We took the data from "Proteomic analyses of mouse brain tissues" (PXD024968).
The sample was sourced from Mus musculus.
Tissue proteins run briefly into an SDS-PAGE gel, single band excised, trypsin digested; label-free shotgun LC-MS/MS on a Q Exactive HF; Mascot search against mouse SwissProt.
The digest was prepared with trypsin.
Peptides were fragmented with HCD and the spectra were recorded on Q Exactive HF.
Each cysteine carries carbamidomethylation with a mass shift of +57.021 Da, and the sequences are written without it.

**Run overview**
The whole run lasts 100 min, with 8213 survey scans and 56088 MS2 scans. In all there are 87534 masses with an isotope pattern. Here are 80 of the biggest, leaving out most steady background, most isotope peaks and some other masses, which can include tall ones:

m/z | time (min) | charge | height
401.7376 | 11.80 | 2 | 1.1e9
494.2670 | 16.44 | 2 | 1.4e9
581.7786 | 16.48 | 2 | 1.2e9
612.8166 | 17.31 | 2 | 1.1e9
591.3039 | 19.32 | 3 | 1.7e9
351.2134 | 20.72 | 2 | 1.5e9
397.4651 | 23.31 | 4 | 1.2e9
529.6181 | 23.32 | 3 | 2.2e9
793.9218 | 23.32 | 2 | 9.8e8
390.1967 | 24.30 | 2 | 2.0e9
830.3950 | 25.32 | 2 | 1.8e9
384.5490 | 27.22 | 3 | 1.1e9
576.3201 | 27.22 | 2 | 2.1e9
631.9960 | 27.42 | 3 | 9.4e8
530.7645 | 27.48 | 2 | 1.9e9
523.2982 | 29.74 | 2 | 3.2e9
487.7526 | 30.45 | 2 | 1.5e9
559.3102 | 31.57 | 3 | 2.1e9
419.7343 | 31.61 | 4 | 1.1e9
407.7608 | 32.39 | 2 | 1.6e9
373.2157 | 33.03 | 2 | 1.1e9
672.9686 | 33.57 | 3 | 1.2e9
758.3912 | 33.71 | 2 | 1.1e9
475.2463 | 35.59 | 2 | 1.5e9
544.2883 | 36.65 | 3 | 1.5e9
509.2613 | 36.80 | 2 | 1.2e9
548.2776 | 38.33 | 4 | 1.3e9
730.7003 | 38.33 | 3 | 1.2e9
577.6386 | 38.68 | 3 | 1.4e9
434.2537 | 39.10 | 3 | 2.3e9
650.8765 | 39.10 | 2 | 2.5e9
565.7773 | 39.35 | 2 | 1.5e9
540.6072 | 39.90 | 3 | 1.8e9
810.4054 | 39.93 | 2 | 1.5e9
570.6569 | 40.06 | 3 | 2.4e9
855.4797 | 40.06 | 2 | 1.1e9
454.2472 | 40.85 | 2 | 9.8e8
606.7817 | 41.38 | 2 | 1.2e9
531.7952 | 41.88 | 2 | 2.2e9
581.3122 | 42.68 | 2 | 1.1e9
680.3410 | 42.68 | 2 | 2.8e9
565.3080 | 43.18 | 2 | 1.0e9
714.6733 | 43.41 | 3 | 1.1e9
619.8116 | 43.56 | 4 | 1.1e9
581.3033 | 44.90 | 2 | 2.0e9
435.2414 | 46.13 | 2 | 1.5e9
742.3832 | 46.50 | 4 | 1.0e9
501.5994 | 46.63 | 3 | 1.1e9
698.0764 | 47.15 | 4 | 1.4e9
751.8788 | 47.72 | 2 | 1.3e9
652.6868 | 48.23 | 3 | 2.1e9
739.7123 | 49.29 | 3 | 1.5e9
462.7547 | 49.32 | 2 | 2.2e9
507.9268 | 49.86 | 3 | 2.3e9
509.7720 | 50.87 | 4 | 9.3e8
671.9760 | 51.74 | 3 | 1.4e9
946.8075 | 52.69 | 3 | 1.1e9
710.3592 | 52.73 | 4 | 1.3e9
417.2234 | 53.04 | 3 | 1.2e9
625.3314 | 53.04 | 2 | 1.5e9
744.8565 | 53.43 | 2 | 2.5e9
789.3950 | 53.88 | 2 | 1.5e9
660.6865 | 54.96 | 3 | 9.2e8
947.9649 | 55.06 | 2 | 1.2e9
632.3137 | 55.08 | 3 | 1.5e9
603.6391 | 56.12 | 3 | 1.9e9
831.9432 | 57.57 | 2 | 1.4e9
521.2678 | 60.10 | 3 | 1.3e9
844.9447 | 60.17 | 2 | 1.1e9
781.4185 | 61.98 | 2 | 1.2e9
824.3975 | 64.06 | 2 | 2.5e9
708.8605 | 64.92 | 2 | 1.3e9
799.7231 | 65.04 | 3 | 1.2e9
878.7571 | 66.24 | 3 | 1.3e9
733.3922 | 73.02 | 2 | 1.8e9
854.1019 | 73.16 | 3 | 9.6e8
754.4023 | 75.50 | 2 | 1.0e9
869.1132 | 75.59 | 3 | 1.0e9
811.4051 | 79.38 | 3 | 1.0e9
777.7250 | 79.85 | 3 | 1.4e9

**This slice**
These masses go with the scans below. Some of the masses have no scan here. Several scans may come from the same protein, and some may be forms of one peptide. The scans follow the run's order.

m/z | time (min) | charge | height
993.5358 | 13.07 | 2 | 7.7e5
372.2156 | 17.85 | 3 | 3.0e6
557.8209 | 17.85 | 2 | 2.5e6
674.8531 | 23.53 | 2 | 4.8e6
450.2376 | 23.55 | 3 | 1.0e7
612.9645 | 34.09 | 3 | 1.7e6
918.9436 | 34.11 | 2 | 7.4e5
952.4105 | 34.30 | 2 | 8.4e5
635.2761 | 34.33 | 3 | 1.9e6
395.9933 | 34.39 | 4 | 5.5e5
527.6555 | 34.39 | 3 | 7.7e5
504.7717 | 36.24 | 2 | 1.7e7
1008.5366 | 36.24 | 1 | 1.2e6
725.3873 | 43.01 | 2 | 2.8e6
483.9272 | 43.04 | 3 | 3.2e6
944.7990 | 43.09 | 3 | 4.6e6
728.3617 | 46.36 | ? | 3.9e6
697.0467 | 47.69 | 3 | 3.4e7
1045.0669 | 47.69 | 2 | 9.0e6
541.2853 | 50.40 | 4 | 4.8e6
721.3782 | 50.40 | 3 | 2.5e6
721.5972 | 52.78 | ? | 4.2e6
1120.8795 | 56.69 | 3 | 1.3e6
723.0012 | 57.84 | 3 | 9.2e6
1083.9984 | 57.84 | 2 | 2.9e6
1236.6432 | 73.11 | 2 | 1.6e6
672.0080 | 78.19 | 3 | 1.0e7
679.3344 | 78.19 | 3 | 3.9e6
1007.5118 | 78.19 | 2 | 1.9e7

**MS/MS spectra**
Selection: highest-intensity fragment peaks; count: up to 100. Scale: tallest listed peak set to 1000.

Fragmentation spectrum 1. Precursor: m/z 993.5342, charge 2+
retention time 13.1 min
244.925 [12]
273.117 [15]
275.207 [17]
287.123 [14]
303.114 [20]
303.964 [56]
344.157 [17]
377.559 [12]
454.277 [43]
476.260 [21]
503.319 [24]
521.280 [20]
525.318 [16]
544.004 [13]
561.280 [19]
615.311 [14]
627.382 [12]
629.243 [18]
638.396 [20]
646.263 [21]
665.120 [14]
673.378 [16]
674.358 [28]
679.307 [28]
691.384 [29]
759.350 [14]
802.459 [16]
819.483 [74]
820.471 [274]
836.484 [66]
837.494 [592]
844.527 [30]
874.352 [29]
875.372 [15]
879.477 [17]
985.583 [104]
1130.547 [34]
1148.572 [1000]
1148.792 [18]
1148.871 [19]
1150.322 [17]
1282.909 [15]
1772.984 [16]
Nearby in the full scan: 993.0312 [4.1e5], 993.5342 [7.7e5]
Possible peptides: not identified

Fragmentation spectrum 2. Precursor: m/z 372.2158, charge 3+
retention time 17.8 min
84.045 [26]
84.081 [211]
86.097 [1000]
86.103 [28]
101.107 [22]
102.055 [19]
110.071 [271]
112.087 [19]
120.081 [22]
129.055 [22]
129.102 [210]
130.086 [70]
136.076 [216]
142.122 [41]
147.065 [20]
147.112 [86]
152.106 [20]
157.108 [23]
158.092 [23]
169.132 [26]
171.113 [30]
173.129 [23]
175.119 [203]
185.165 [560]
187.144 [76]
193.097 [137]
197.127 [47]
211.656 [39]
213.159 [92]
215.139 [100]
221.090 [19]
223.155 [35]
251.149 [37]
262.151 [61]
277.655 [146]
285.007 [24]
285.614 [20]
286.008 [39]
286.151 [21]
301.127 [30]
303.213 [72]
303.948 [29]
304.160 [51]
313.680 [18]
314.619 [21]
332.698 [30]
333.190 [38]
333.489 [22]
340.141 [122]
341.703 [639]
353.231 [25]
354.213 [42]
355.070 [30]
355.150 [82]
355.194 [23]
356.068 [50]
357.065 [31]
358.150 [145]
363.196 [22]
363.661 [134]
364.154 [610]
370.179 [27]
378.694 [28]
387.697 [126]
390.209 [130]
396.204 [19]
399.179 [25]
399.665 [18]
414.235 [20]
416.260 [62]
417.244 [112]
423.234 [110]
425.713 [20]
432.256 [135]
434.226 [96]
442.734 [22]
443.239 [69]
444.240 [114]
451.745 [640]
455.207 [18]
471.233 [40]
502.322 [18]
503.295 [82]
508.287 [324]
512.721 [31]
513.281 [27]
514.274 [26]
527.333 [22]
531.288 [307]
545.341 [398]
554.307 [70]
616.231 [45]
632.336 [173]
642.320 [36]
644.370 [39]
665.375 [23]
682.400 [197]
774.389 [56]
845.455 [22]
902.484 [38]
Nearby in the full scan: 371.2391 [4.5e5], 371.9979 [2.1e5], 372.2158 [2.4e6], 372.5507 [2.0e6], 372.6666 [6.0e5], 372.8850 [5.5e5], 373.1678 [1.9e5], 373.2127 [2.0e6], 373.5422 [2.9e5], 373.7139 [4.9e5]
Possible peptides:
1. VIGYHLERK - very strong
Peak identities: 84.045 imm. E-H2O; 84.081 imm. K-NH3; 86.097 imm. L/I; 101.107 imm. K; 102.055 imm. E; 110.071 imm. H; 112.087 imm. R-NH3; 129.102 y1-H2O; 130.086 y1-NH3; 136.076 imm. Y; 147.112 y1; 171.113 int(IG); 185.165 a2; 193.097 int(GY-CO); 213.159 b2; 221.090 int(GY); 223.155 int(HL-CO); 251.149 int(HL); 286.151 int(ER); 301.127 int(YH); 303.213 y2; 332.698 y5-H2O^2; 333.190 b6-H2O^2; 341.703 y5^2; 358.150 int(GYH); 423.234 y6^2; 432.256 y3; 451.745 y7^2; 471.233 int(IGYH); 508.287 y8^2; 527.333 y4-H2O; 545.341 y4; 665.375 b6-H2O; 682.400 y5; 845.455 y6; 902.484 y7

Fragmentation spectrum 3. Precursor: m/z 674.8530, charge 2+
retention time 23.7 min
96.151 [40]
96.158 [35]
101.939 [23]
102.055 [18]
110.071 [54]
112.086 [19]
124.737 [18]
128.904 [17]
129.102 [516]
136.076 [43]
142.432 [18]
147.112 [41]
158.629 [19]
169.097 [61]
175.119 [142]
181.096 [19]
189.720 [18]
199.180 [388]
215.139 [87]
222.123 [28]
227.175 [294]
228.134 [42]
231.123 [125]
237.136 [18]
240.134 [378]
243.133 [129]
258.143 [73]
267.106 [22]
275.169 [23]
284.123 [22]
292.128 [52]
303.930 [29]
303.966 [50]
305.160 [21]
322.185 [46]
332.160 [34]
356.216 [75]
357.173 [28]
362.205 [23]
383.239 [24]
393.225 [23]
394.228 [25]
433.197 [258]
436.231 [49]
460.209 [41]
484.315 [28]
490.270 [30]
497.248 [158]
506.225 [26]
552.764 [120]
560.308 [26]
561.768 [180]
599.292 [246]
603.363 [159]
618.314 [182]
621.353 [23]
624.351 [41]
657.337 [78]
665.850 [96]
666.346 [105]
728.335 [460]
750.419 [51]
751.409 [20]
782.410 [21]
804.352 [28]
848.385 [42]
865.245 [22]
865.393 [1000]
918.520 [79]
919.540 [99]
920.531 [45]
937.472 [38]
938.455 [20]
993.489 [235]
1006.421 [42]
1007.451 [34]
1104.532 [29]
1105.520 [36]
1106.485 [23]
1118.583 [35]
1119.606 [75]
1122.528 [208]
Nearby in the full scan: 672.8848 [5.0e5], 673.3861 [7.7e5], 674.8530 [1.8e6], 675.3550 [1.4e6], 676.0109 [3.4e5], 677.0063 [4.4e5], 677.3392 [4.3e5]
Possible peptides:
1. LLEKHEYNFR - very strong
Peak identities: 102.055 imm. E; 110.071 imm. H; 112.086 imm. R-NH3; 136.076 imm. Y; 175.119 y1; 199.180 a2; 215.139 int(LE-CO); 227.175 b2; 240.134 int(EK-H2O); 243.133 int(LE); 258.143 int(EK); 267.106 int(HE); 305.160 y2-NH3; 322.185 y2; 356.216 b3; 433.197 y6^2; 436.231 y3; 484.315 b4; 497.248 y7^2; 552.764 y8-H2O^2; 561.768 y8^2; 599.292 y4; 603.363 b5-H2O; 618.314 y9^2; 665.850 prec-H2O^2; 666.346 prec-NH3^2; 728.335 y5; 750.419 b6; 865.393 y6; 993.489 y7; 1104.532 y8-H2O; 1105.520 y8-NH3; 1122.528 y8

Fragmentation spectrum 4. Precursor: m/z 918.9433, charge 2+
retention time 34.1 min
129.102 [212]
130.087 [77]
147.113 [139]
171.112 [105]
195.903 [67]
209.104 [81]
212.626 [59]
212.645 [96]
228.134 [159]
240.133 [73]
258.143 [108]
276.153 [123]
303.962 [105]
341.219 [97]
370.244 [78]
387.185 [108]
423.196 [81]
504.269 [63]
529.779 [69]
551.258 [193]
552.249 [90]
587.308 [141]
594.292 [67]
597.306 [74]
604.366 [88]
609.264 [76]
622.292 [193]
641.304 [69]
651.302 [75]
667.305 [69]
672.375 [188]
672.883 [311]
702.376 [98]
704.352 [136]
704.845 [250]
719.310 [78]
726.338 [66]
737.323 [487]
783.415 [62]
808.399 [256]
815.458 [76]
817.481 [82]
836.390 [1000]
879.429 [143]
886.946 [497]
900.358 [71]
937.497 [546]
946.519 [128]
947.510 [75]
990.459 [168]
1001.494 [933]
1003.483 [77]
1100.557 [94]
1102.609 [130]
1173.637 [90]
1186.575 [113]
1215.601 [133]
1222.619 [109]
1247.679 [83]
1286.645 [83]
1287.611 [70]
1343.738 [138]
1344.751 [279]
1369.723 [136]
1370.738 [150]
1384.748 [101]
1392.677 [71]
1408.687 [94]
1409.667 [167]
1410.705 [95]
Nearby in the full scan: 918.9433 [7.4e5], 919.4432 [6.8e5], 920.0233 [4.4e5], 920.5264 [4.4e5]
Possible peptides:
1. AGVGEHADVPGPVM(ox)VEEK - very strong
Peak identities: 129.102 y1-H2O; 130.087 y1-NH3; 147.113 y1; 209.104 int(HA); 228.134 b3; 258.143 y2-H2O; 276.153 y2; 387.185 y3-H2O; 423.196 int(VGEH); 504.269 y4; 551.258 b6; 597.306 int(PGPVM(ox)V); 622.292 b7; 651.302 y5; 667.305 b14^2; 719.310 b8-H2O; 737.323 b8; 836.390 b9; 886.946 prec-CH4SO^2; 937.497 y9-CH4SO; 990.459 b11; 1001.494 y9; 1100.557 y10; 1186.575 b13; 1215.601 y11; 1286.645 y12

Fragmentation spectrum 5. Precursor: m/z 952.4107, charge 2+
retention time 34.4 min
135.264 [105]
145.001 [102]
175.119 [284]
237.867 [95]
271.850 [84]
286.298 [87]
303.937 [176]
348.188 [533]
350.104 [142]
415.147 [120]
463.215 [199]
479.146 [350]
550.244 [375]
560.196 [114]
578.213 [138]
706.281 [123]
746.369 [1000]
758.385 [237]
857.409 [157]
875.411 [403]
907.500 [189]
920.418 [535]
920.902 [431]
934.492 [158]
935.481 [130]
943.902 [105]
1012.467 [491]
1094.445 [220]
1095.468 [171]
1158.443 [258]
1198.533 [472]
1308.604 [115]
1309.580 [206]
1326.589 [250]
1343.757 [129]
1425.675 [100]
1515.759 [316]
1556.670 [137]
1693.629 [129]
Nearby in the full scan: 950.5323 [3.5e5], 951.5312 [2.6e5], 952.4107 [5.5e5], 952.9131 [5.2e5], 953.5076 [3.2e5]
Possible peptides:
1. DSM(ox)EVQWHEPVSDGGSK - very strong
Peak identities: 348.188 y4; 350.104 b3; 415.147 b4-CH4SO; 463.215 y5; 479.146 b4; 550.244 y6; 560.196 b5-H2O; 578.213 b5; 706.281 b6; 746.369 y8; 857.409 y9-H2O; 875.411 y9; 943.902 prec-NH3^2; 1012.467 y10; 1158.443 b9; 1198.533 y11; 1308.604 y12-H2O; 1309.580 y12-NH3; 1326.589 y12; 1425.675 y13

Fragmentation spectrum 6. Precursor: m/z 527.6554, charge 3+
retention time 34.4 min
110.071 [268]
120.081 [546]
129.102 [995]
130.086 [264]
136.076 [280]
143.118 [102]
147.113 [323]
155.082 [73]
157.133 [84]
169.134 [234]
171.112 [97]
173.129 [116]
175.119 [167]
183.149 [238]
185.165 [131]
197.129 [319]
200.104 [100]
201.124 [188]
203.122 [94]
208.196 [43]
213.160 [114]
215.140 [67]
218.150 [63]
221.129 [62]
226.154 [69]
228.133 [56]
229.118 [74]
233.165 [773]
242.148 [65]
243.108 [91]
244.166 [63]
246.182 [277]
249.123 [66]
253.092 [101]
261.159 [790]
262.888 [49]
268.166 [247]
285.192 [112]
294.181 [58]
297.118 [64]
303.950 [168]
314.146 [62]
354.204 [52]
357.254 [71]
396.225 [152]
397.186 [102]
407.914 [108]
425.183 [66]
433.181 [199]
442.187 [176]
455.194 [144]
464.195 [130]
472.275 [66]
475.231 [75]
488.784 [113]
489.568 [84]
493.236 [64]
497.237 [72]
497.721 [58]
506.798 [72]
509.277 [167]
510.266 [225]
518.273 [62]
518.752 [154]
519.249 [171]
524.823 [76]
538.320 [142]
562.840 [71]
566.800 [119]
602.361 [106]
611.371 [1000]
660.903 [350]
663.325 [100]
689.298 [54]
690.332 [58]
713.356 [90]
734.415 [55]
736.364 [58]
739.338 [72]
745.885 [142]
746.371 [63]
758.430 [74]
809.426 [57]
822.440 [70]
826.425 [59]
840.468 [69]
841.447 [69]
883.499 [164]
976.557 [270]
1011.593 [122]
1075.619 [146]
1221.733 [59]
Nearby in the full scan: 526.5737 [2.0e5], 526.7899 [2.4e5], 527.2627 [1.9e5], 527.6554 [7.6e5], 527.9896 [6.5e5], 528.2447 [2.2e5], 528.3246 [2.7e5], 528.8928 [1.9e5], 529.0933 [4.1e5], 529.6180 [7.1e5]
Possible peptides:
1. LFVPIKGRPTPEVK - very strong
Peak identities: 120.081 imm. F; 129.102 y1-H2O; 130.086 y1-NH3; 147.113 y1; 233.165 a2; 246.182 y2; 261.159 b2; 407.914 y11^3; 472.275 y4; 562.840 y10^2; 602.361 y11-H2O^2; 611.371 y11^2; 660.903 y12^2; 883.499 y8; 1011.593 y9; 1221.733 y11

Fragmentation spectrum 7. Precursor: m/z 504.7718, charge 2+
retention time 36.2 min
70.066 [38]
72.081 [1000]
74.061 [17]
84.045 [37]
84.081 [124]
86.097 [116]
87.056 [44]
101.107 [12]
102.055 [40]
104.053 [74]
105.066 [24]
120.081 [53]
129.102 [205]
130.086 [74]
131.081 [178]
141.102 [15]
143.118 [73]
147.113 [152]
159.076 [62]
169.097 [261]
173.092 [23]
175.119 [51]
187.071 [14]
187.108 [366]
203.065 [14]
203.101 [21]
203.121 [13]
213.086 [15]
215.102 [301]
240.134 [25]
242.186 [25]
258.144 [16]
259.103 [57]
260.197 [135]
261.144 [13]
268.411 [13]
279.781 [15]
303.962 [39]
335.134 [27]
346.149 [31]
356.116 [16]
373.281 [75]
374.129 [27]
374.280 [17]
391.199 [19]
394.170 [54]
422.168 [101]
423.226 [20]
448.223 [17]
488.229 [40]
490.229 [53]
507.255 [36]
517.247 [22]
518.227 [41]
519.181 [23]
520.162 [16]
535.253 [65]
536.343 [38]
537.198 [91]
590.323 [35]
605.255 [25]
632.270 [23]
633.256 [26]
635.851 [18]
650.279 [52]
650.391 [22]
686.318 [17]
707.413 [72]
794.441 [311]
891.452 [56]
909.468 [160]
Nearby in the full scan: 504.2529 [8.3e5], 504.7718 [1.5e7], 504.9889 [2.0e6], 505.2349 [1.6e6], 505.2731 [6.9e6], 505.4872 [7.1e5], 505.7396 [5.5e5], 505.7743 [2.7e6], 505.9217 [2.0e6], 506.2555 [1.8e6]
Possible peptides:
1. VDSGNYILK - very strong
Peak identities: 72.081 imm. V; 84.081 imm. K-NH3; 86.097 imm. L/I; 87.056 imm. N; 101.107 imm. K; 129.102 y1-H2O; 130.086 y1-NH3; 147.113 y1; 187.108 a2; 203.065 int(DS); 215.102 b2; 242.186 y2-H2O; 259.103 int(SGN); 260.197 y2; 335.134 int(GNY); 373.281 y3; 374.129 int(DSGN); 391.199 int(NYI); 422.168 int(SGNY); 536.343 y4; 650.391 y5; 707.413 y6; 794.441 y7; 891.452 y8-H2O; 909.468 y8

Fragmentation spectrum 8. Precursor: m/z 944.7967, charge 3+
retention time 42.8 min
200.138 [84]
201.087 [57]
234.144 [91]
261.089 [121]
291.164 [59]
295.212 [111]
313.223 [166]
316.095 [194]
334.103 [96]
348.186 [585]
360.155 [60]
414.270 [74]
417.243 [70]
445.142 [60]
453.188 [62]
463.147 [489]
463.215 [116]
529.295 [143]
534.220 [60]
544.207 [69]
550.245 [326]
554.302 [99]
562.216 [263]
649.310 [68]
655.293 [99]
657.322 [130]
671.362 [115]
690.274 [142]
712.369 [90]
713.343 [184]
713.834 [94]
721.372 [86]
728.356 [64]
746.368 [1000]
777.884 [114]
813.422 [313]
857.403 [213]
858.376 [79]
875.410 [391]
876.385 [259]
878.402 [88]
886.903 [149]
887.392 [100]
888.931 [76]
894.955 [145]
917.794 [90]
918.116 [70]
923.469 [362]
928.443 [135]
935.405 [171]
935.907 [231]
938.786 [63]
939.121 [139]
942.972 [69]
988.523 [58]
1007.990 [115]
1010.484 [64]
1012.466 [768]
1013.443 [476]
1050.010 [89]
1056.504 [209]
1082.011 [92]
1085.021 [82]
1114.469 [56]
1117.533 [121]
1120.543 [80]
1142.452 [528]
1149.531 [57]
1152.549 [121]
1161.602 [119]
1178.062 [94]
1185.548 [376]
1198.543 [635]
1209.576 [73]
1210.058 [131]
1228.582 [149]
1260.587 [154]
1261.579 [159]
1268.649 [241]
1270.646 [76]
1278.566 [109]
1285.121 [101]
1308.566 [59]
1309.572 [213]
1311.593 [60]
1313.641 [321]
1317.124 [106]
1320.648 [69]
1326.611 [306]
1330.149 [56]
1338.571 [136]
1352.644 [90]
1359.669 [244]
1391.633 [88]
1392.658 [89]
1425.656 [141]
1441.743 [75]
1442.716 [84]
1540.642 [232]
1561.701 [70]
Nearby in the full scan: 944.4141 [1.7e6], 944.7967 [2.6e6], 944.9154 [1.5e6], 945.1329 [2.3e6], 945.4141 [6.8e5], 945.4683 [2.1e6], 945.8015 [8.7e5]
Relative to scan 5, this peptide measures about 928.56 Da heavier. The peaks in common include that scan's y5, y6, y8, y9, y10, y11, y12 and y13.
Possible peptides:
1. TPFVTLASKDSMEVQWHEPVSDGGSK - strong
Peak identities: 234.144 y2; 291.164 y3; 316.095 int(DSM-H2O); 334.103 int(DSM); 348.186 y4; 360.155 int(MEV); 453.188 int(WHE); 463.147 int(DSME); 463.215 y5; 550.245 y6; 649.310 y7; 655.293 y12-NH3^2; 713.343 y13^2; 728.356 y8-H2O; 746.368 y8; 857.403 y9-H2O; 858.376 y9-NH3; 875.410 y9; 886.903 y16^2; 935.405 y17-H2O^2; 935.907 y17-NH3^2; 938.786 prec-H2O^3; 939.121 prec-NH3^3; 1012.466 y10; 1185.548 y22-H2O^2; 1198.543 y11; 1309.572 y12-NH3; 1326.611 y12; 1425.656 y13

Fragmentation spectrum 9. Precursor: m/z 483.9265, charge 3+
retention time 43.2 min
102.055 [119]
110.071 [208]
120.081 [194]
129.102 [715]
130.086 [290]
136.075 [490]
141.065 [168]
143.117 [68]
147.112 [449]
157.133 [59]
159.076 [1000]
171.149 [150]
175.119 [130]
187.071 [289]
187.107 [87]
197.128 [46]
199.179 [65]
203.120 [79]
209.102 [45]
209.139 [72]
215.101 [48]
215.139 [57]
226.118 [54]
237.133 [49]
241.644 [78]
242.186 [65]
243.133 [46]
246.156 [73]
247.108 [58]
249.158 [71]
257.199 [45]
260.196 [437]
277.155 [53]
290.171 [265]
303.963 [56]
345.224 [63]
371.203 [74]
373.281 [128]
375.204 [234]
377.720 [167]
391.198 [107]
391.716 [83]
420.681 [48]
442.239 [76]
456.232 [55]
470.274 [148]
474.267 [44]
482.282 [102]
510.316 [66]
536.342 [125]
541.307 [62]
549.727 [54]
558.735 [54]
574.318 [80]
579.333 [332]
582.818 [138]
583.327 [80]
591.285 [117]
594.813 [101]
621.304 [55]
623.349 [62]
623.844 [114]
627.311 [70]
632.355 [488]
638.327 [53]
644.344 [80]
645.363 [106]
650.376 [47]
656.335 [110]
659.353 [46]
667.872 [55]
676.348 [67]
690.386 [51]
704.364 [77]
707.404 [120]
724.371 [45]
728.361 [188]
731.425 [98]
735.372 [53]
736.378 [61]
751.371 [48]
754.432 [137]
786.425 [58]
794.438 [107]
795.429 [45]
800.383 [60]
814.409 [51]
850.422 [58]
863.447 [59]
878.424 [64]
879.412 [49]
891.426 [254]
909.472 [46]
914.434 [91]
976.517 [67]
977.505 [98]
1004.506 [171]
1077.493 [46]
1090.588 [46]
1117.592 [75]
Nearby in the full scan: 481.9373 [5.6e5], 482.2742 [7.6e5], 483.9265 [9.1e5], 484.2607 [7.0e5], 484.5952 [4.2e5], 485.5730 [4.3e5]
Relative to scan 7, the neutral mass is about 441.23 Da heavier. Recurring here: that scan's y1, y2, y3, y4, y6, y7 and y8. Moved by the same mass: that scan's b2 to 656.335 (b6 here).
Possible peptides:
1. DAVRVDSGNYILK - very strong
Peak identities: 129.102 y1-H2O; 130.086 y1-NH3; 136.075 imm. Y; 147.112 y1; 159.076 a2; 187.071 b2; 187.107 int(VD-CO); 215.101 int(VD); 242.186 y2-H2O; 249.158 int(YI-CO); 260.196 y2; 277.155 int(YI); 371.203 int(RVD); 373.281 y3; 391.198 int(NYI); 442.239 b4; 470.274 int(VRVD); 536.342 y4; 541.307 b5; 582.818 y10^2; 623.349 y11-H2O^2; 623.844 y11-NH3^2; 632.355 y11^2; 638.327 b6-H2O; 656.335 b6; 659.353 y12-NH3^2; 667.872 y12^2; 690.386 y6-NH3; 707.404 y6; 794.438 y7; 800.383 b8; 909.472 y8; 914.434 b9; 1077.493 b10

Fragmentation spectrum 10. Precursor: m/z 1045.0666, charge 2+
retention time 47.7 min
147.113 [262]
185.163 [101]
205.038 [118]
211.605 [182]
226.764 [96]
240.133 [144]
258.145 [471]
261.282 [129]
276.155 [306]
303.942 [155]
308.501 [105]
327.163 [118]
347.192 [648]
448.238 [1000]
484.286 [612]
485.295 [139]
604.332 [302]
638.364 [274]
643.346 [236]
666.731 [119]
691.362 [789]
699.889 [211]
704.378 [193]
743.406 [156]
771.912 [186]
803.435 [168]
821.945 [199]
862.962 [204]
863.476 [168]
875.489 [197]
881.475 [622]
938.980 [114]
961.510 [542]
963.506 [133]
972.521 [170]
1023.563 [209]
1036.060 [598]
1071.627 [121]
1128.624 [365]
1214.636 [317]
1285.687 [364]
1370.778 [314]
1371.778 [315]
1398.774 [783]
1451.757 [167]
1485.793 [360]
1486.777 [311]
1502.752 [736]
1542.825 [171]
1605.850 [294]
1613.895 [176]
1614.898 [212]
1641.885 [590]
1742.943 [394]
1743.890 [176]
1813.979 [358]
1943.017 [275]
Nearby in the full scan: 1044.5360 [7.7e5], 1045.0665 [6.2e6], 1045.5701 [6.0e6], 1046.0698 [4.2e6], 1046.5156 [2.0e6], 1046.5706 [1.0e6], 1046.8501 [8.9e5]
Possible peptides:
1. VLDRPGPPEGPVAISGVTAEK - very strong
Peak identities: 147.113 y1; 185.163 a2; 258.145 y2-H2O; 276.155 y2; 347.192 y3; 448.238 y4; 484.286 b4; 604.332 y6; 638.364 b6; 643.346 b13^2; 691.362 y7; 699.889 b14^2; 743.406 b15^2; 771.912 b16^2; 803.435 y17^2; 862.962 b18-H2O^2; 863.476 b18-NH3^2; 875.489 y9; 881.475 y18^2; 938.980 y19^2; 961.510 b9; 963.506 b20-NH3^2; 1036.060 prec-H2O^2; 1128.624 y12; 1214.636 b12; 1285.687 b13; 1370.778 a14; 1371.778 a14 M+1; 1398.774 b14; 1451.757 y15; 1485.793 b15; 1542.825 b16; 1605.850 y17; 1613.895 a17; 1614.898 a17 M+1; 1641.885 b17; 1742.943 b18; 1813.979 b19; 1943.017 b20

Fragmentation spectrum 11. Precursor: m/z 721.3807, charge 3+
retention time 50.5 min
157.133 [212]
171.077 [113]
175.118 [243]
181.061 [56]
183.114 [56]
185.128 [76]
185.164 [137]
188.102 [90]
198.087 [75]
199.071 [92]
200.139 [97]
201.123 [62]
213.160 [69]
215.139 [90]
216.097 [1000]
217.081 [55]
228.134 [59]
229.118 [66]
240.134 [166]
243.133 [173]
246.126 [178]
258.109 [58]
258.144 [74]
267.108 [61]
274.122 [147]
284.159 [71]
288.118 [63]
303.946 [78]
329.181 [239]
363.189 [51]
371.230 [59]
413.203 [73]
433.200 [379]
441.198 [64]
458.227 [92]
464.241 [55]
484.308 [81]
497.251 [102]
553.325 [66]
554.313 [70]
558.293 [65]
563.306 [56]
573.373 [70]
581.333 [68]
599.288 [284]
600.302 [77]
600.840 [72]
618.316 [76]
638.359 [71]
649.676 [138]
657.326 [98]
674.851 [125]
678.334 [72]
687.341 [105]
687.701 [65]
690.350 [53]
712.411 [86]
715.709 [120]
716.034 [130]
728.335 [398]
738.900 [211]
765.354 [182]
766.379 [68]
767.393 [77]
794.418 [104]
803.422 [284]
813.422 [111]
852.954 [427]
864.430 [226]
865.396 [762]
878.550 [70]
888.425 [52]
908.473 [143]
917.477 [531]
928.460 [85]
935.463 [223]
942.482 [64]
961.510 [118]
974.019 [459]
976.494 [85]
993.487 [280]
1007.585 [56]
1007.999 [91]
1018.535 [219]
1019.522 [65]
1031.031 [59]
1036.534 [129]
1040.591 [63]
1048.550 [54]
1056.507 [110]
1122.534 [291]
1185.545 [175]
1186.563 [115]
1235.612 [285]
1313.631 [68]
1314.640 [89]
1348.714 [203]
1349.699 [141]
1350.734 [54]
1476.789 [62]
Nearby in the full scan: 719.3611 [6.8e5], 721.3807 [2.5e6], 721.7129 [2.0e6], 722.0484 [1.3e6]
Against scan 3, this peptide measures about 813.43 Da heavier. Shared peaks include that scan's y4, y5, y6, y6^2, y7, y7^2, y8 and y9^2. Shifted by that mass: scan 3's b2 to 1040.591 (b9 here).
Possible peptides:
1. TNLEVEKLLEKHEYNFR - very strong
Peak identities: 175.118 y1; 188.102 a2; 198.087 b2-H2O; 199.071 b2-NH3; 200.139 int(NL-CO); 201.123 int(EV-CO); 215.139 int(LE-CO); 216.097 b2; 228.134 int(NL); 229.118 int(EV); 240.134 int(EK-H2O); 243.133 int(LE); 258.144 int(EK); 267.108 int(HE); 329.181 b3; 371.230 int(EKL); 433.200 y6^2; 441.198 b4-NH3; 458.227 b4; 497.251 y7^2; 599.288 y4; 618.316 y9^2; 674.851 y10^2; 715.709 prec-NH3^3; 728.335 y5; 738.900 y11^2; 794.418 y12-H2O^2; 803.422 y12^2; 852.954 y13^2; 865.396 y6; 908.473 y14-H2O^2; 917.477 y14^2; 974.019 y15^2; 993.487 y7; 1031.031 y16^2; 1040.591 b9; 1122.534 y8; 1235.612 y9; 1476.789 y11
Looks chimeric with: VLDRPGPPEGPLAVSDVTSEK, 3+, precursor 721.71. Ions: 213.160 b2; 363.189 y3; 563.306 y5; 638.359 b6; 864.430 y8; 935.463 y9; 961.510 b9; 1018.535 b10; 1048.550 y10

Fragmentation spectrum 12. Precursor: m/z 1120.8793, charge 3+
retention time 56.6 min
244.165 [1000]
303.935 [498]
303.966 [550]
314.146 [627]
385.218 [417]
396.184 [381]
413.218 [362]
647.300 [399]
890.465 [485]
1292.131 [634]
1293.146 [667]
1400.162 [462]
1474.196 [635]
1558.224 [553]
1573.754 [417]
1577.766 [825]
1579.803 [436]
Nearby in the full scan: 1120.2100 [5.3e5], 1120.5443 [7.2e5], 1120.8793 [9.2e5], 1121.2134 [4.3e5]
Possible peptides:
1. NAAGVFSEPSESTGAITARDEVEPPRISMDPK isolated at M+2 - weak
Peak identities: 244.165 y2; 314.146 b4; 385.218 a5; 396.184 b5-NH3; 413.218 b5; 647.300 b7; 1292.131 y24^2; 1400.162 y26^2; 1558.224 b30^2

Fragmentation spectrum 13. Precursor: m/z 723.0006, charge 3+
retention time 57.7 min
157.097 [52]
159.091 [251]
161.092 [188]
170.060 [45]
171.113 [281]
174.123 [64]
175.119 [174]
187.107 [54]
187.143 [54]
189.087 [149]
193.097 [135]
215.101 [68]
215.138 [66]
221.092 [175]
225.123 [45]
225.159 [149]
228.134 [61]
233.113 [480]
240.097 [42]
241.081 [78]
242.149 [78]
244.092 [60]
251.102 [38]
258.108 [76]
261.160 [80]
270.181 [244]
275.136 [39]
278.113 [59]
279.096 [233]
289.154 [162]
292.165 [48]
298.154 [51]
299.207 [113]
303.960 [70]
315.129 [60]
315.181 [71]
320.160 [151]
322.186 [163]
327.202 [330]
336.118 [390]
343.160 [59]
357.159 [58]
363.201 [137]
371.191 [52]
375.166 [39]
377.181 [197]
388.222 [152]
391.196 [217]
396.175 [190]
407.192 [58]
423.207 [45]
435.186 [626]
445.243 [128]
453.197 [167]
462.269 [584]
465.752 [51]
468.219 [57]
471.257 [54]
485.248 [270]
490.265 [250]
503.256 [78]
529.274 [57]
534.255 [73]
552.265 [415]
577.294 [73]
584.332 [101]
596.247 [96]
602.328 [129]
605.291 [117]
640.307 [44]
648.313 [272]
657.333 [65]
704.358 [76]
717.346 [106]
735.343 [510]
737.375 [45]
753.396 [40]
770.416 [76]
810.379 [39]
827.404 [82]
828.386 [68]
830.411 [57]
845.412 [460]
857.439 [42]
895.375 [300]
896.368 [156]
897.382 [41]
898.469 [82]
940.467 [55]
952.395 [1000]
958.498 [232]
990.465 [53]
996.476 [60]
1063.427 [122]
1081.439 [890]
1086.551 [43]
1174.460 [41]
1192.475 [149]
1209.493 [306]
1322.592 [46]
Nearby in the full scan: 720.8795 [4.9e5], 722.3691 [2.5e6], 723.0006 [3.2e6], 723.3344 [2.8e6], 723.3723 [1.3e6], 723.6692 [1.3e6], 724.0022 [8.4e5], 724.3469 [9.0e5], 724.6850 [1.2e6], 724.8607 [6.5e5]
Possible peptides:
1. TSWKVDQLQEGCSYYFR - very strong
Peak identities: 159.091 imm. W; 161.092 a2; 175.119 y1; 187.107 int(VD-CO); 189.087 b2; 215.101 int(VD); 240.097 int(QE-H2O); 242.149 int(QL); 244.092 int(DQ); 251.102 int(SY); 258.108 int(QE); 315.129 int(QEG); 315.181 int(WK); 322.186 y2; 343.160 int(VDQ); 357.159 b3-H2O; 371.191 int(LQE); 375.166 b3; 423.207 b7^2; 468.219 y3-NH3; 471.257 int(KVDQ); 485.248 y3; 503.256 b4; 529.274 int(WKVD); 596.247 y9-H2O^2; 602.328 b5; 648.313 y4; 717.346 b6; 735.343 y5; 827.404 b7-H2O; 828.386 b7-NH3; 845.412 b7; 895.375 y6; 952.395 y7; 958.498 b8; 1063.427 y8-H2O; 1081.439 y8; 1086.551 b9; 1192.475 y9-NH3; 1209.493 y9; 1322.592 y10

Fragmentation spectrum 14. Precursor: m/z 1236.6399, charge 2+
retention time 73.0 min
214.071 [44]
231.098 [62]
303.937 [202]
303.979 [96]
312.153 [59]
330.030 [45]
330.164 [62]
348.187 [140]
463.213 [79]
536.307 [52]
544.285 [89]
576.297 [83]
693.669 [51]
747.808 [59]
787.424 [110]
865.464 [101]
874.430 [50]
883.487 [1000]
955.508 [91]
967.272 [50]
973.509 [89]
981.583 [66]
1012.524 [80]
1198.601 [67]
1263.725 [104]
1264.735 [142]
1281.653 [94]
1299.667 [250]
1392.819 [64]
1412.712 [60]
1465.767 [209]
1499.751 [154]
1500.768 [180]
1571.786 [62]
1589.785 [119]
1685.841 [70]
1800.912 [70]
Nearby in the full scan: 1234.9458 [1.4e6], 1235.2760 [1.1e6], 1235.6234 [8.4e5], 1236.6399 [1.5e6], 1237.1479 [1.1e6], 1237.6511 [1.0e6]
Possible peptides:
1. VTEITKDSVSITWEPPLLDGGSK - strong
Peak identities: 231.098 int(TE); 312.153 b3-H2O; 330.164 b3; 348.187 y4; 463.213 y5; 536.307 int(PPLLD); 576.297 y6; 787.424 b7; 865.464 y9-H2O; 883.487 y9; 955.508 b9-H2O; 973.509 b9; 1012.524 y10; 1198.601 y11; 1281.653 y12-H2O; 1299.667 y12; 1499.751 y14; 1571.786 b14-H2O; 1589.785 b14; 1685.841 y16; 1800.912 y17

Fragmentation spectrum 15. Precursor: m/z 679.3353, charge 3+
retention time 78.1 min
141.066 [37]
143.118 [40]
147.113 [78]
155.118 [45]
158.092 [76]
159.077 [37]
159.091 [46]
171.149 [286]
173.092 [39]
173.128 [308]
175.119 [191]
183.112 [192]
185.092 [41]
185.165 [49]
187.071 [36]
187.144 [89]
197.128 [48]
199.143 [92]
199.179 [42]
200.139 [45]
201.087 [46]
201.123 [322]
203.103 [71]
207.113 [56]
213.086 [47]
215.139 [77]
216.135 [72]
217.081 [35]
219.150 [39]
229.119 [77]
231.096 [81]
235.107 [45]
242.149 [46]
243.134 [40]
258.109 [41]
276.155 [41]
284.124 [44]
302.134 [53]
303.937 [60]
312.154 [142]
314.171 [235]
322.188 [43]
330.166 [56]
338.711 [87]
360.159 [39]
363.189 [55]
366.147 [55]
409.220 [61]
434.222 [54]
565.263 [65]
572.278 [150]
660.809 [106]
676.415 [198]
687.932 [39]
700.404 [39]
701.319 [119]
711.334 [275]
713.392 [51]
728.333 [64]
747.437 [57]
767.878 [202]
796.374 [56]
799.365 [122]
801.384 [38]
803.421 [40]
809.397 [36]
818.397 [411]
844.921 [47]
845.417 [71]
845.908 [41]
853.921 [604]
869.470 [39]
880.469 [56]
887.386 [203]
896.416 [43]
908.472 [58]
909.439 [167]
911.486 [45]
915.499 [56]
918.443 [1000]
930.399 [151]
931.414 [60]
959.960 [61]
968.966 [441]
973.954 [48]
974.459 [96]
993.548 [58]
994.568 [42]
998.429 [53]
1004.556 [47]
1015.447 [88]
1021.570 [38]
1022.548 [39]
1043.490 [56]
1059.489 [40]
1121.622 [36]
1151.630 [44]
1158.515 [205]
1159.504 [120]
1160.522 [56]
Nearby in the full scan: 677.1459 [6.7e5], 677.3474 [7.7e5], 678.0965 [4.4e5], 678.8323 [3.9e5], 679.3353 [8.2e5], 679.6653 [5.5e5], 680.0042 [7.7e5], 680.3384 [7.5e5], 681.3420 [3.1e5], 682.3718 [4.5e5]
Possible peptides: no peptide assigned

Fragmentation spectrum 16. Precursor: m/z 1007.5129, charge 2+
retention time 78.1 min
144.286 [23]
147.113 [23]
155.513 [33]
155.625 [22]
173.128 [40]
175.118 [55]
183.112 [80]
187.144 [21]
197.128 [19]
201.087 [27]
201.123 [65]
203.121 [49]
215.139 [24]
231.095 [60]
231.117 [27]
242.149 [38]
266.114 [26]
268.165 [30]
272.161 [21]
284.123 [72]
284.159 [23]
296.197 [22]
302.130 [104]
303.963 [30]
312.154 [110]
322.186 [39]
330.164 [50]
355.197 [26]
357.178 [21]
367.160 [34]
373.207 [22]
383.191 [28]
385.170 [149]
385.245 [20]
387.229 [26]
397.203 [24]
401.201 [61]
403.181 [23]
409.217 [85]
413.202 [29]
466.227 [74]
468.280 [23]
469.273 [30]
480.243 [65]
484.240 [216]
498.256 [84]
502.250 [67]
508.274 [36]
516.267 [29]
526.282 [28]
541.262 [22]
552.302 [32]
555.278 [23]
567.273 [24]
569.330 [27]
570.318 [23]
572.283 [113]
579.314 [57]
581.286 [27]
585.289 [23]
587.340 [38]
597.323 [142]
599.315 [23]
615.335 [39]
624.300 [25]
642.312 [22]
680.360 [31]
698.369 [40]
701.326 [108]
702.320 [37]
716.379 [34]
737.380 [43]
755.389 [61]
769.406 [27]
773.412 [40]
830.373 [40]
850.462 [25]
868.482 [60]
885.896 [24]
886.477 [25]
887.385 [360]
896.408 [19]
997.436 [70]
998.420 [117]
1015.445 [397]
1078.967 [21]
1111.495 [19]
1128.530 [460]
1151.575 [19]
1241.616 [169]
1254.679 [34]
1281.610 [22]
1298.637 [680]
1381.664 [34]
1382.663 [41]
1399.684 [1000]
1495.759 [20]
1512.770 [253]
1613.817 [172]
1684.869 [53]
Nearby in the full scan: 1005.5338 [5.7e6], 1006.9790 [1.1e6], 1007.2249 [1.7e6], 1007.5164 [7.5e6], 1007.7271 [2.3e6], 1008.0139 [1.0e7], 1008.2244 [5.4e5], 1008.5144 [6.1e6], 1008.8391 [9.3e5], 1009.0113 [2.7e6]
Possible peptides:
1. VTEATITGLIQGEEYSFR - very strong
Peak identities: 173.128 a2; 175.118 y1; 183.112 b2-H2O; 187.144 int(TI-CO); 197.128 int(TI-H2O); 201.087 int(EA); 201.123 b2; 215.139 int(TI); 242.149 int(IQ); 272.161 int(ITG); 312.154 b3-H2O; 322.186 y2; 330.164 b3; 373.207 a4; 383.191 b4-H2O; 385.245 int(ITGL); 401.201 b4; 403.181 int(TEAT); 409.217 y3; 484.240 b5-H2O; 502.250 b5; 572.283 y4; 587.340 a6; 597.323 b6-H2O; 615.335 b6; 698.369 b7-H2O; 701.326 y5; 716.379 b7; 755.389 b8-H2O; 773.412 b8; 830.373 y6; 868.482 b9-H2O; 886.477 b9; 887.385 y7; 997.436 y8-H2O; 998.420 y8-NH3; 1015.445 y8; 1111.495 y9-NH3; 1128.530 y9; 1241.616 y10; 1281.610 y11-NH3; 1298.637 y11; 1381.664 y12-H2O; 1382.663 y12-NH3; 1399.684 y12; 1495.759 y13-NH3; 1512.770 y13; 1613.817 y14; 1684.869 y15

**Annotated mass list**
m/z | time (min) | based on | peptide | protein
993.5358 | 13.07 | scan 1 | unknown | -
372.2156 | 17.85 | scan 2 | VIGYHLERK | Ttn
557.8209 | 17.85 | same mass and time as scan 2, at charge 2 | VIGYHLERK | Ttn
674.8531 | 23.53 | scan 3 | LLEKHEYNFR | Ttn
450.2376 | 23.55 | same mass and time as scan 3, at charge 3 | LLEKHEYNFR | Ttn
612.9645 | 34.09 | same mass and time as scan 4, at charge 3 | AGVGEHADVPGPVM(ox)VEEK | Ttn
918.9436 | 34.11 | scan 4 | AGVGEHADVPGPVM(ox)VEEK | Ttn
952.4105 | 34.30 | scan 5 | DSM(ox)EVQWHEPVSDGGSK | Ttn
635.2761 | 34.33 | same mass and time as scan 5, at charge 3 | DSM(ox)EVQWHEPVSDGGSK | Ttn
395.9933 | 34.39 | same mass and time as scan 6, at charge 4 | LFVPIKGRPTPEVK | Ttn
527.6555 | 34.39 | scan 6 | LFVPIKGRPTPEVK | Ttn
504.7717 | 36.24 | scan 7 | VDSGNYILK | Ttn
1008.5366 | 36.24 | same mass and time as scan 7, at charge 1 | VDSGNYILK | Ttn
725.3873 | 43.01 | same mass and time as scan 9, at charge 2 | DAVRVDSGNYILK | Ttn
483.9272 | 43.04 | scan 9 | DAVRVDSGNYILK | Ttn
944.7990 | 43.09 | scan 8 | TPFVTLASKDSMEVQWHEPVSDGGSK | Ttn
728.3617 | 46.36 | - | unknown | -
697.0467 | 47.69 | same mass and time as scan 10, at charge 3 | VLDRPGPPEGPVAISGVTAEK | Ttn
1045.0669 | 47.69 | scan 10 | VLDRPGPPEGPVAISGVTAEK | Ttn
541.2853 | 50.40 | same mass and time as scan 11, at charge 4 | TNLEVEKLLEKHEYNFR | Ttn
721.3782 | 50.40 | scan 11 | TNLEVEKLLEKHEYNFR | Ttn
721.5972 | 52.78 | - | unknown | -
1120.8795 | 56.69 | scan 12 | NAAGVFSEPSESTGAITARDEVEPPRISMDPK isolated at M+2 (uncertain) | Ttn, if the peptide is right
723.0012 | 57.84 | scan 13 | TSWKVDQLQEGCSYYFR | Ttn
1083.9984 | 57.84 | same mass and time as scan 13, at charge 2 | TSWKVDQLQEGCSYYFR | Ttn
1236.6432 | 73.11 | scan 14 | VTEITKDSVSITWEPPLLDGGSK | Ttn
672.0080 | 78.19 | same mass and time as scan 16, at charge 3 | VTEATITGLIQGEEYSFR | Ttn
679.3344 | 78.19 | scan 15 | unknown | -
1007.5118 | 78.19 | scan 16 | VTEATITGLIQGEEYSFR | Ttn

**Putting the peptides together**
- Scans 2, 3, 4, 5, 6, 7, 8, 9, 10, 11, 13, 14 and 16: 13 peptides of Titin (Ttn, A2ASS6). These scans cover residues 23797-23813, 23892-23909, 24135-24169, 24394-24406, 24422-24442, 24685-24701, 24708-24725, 24751-24764 and 24831-24853 of its 35213 residues. Scan 12 may belong here too.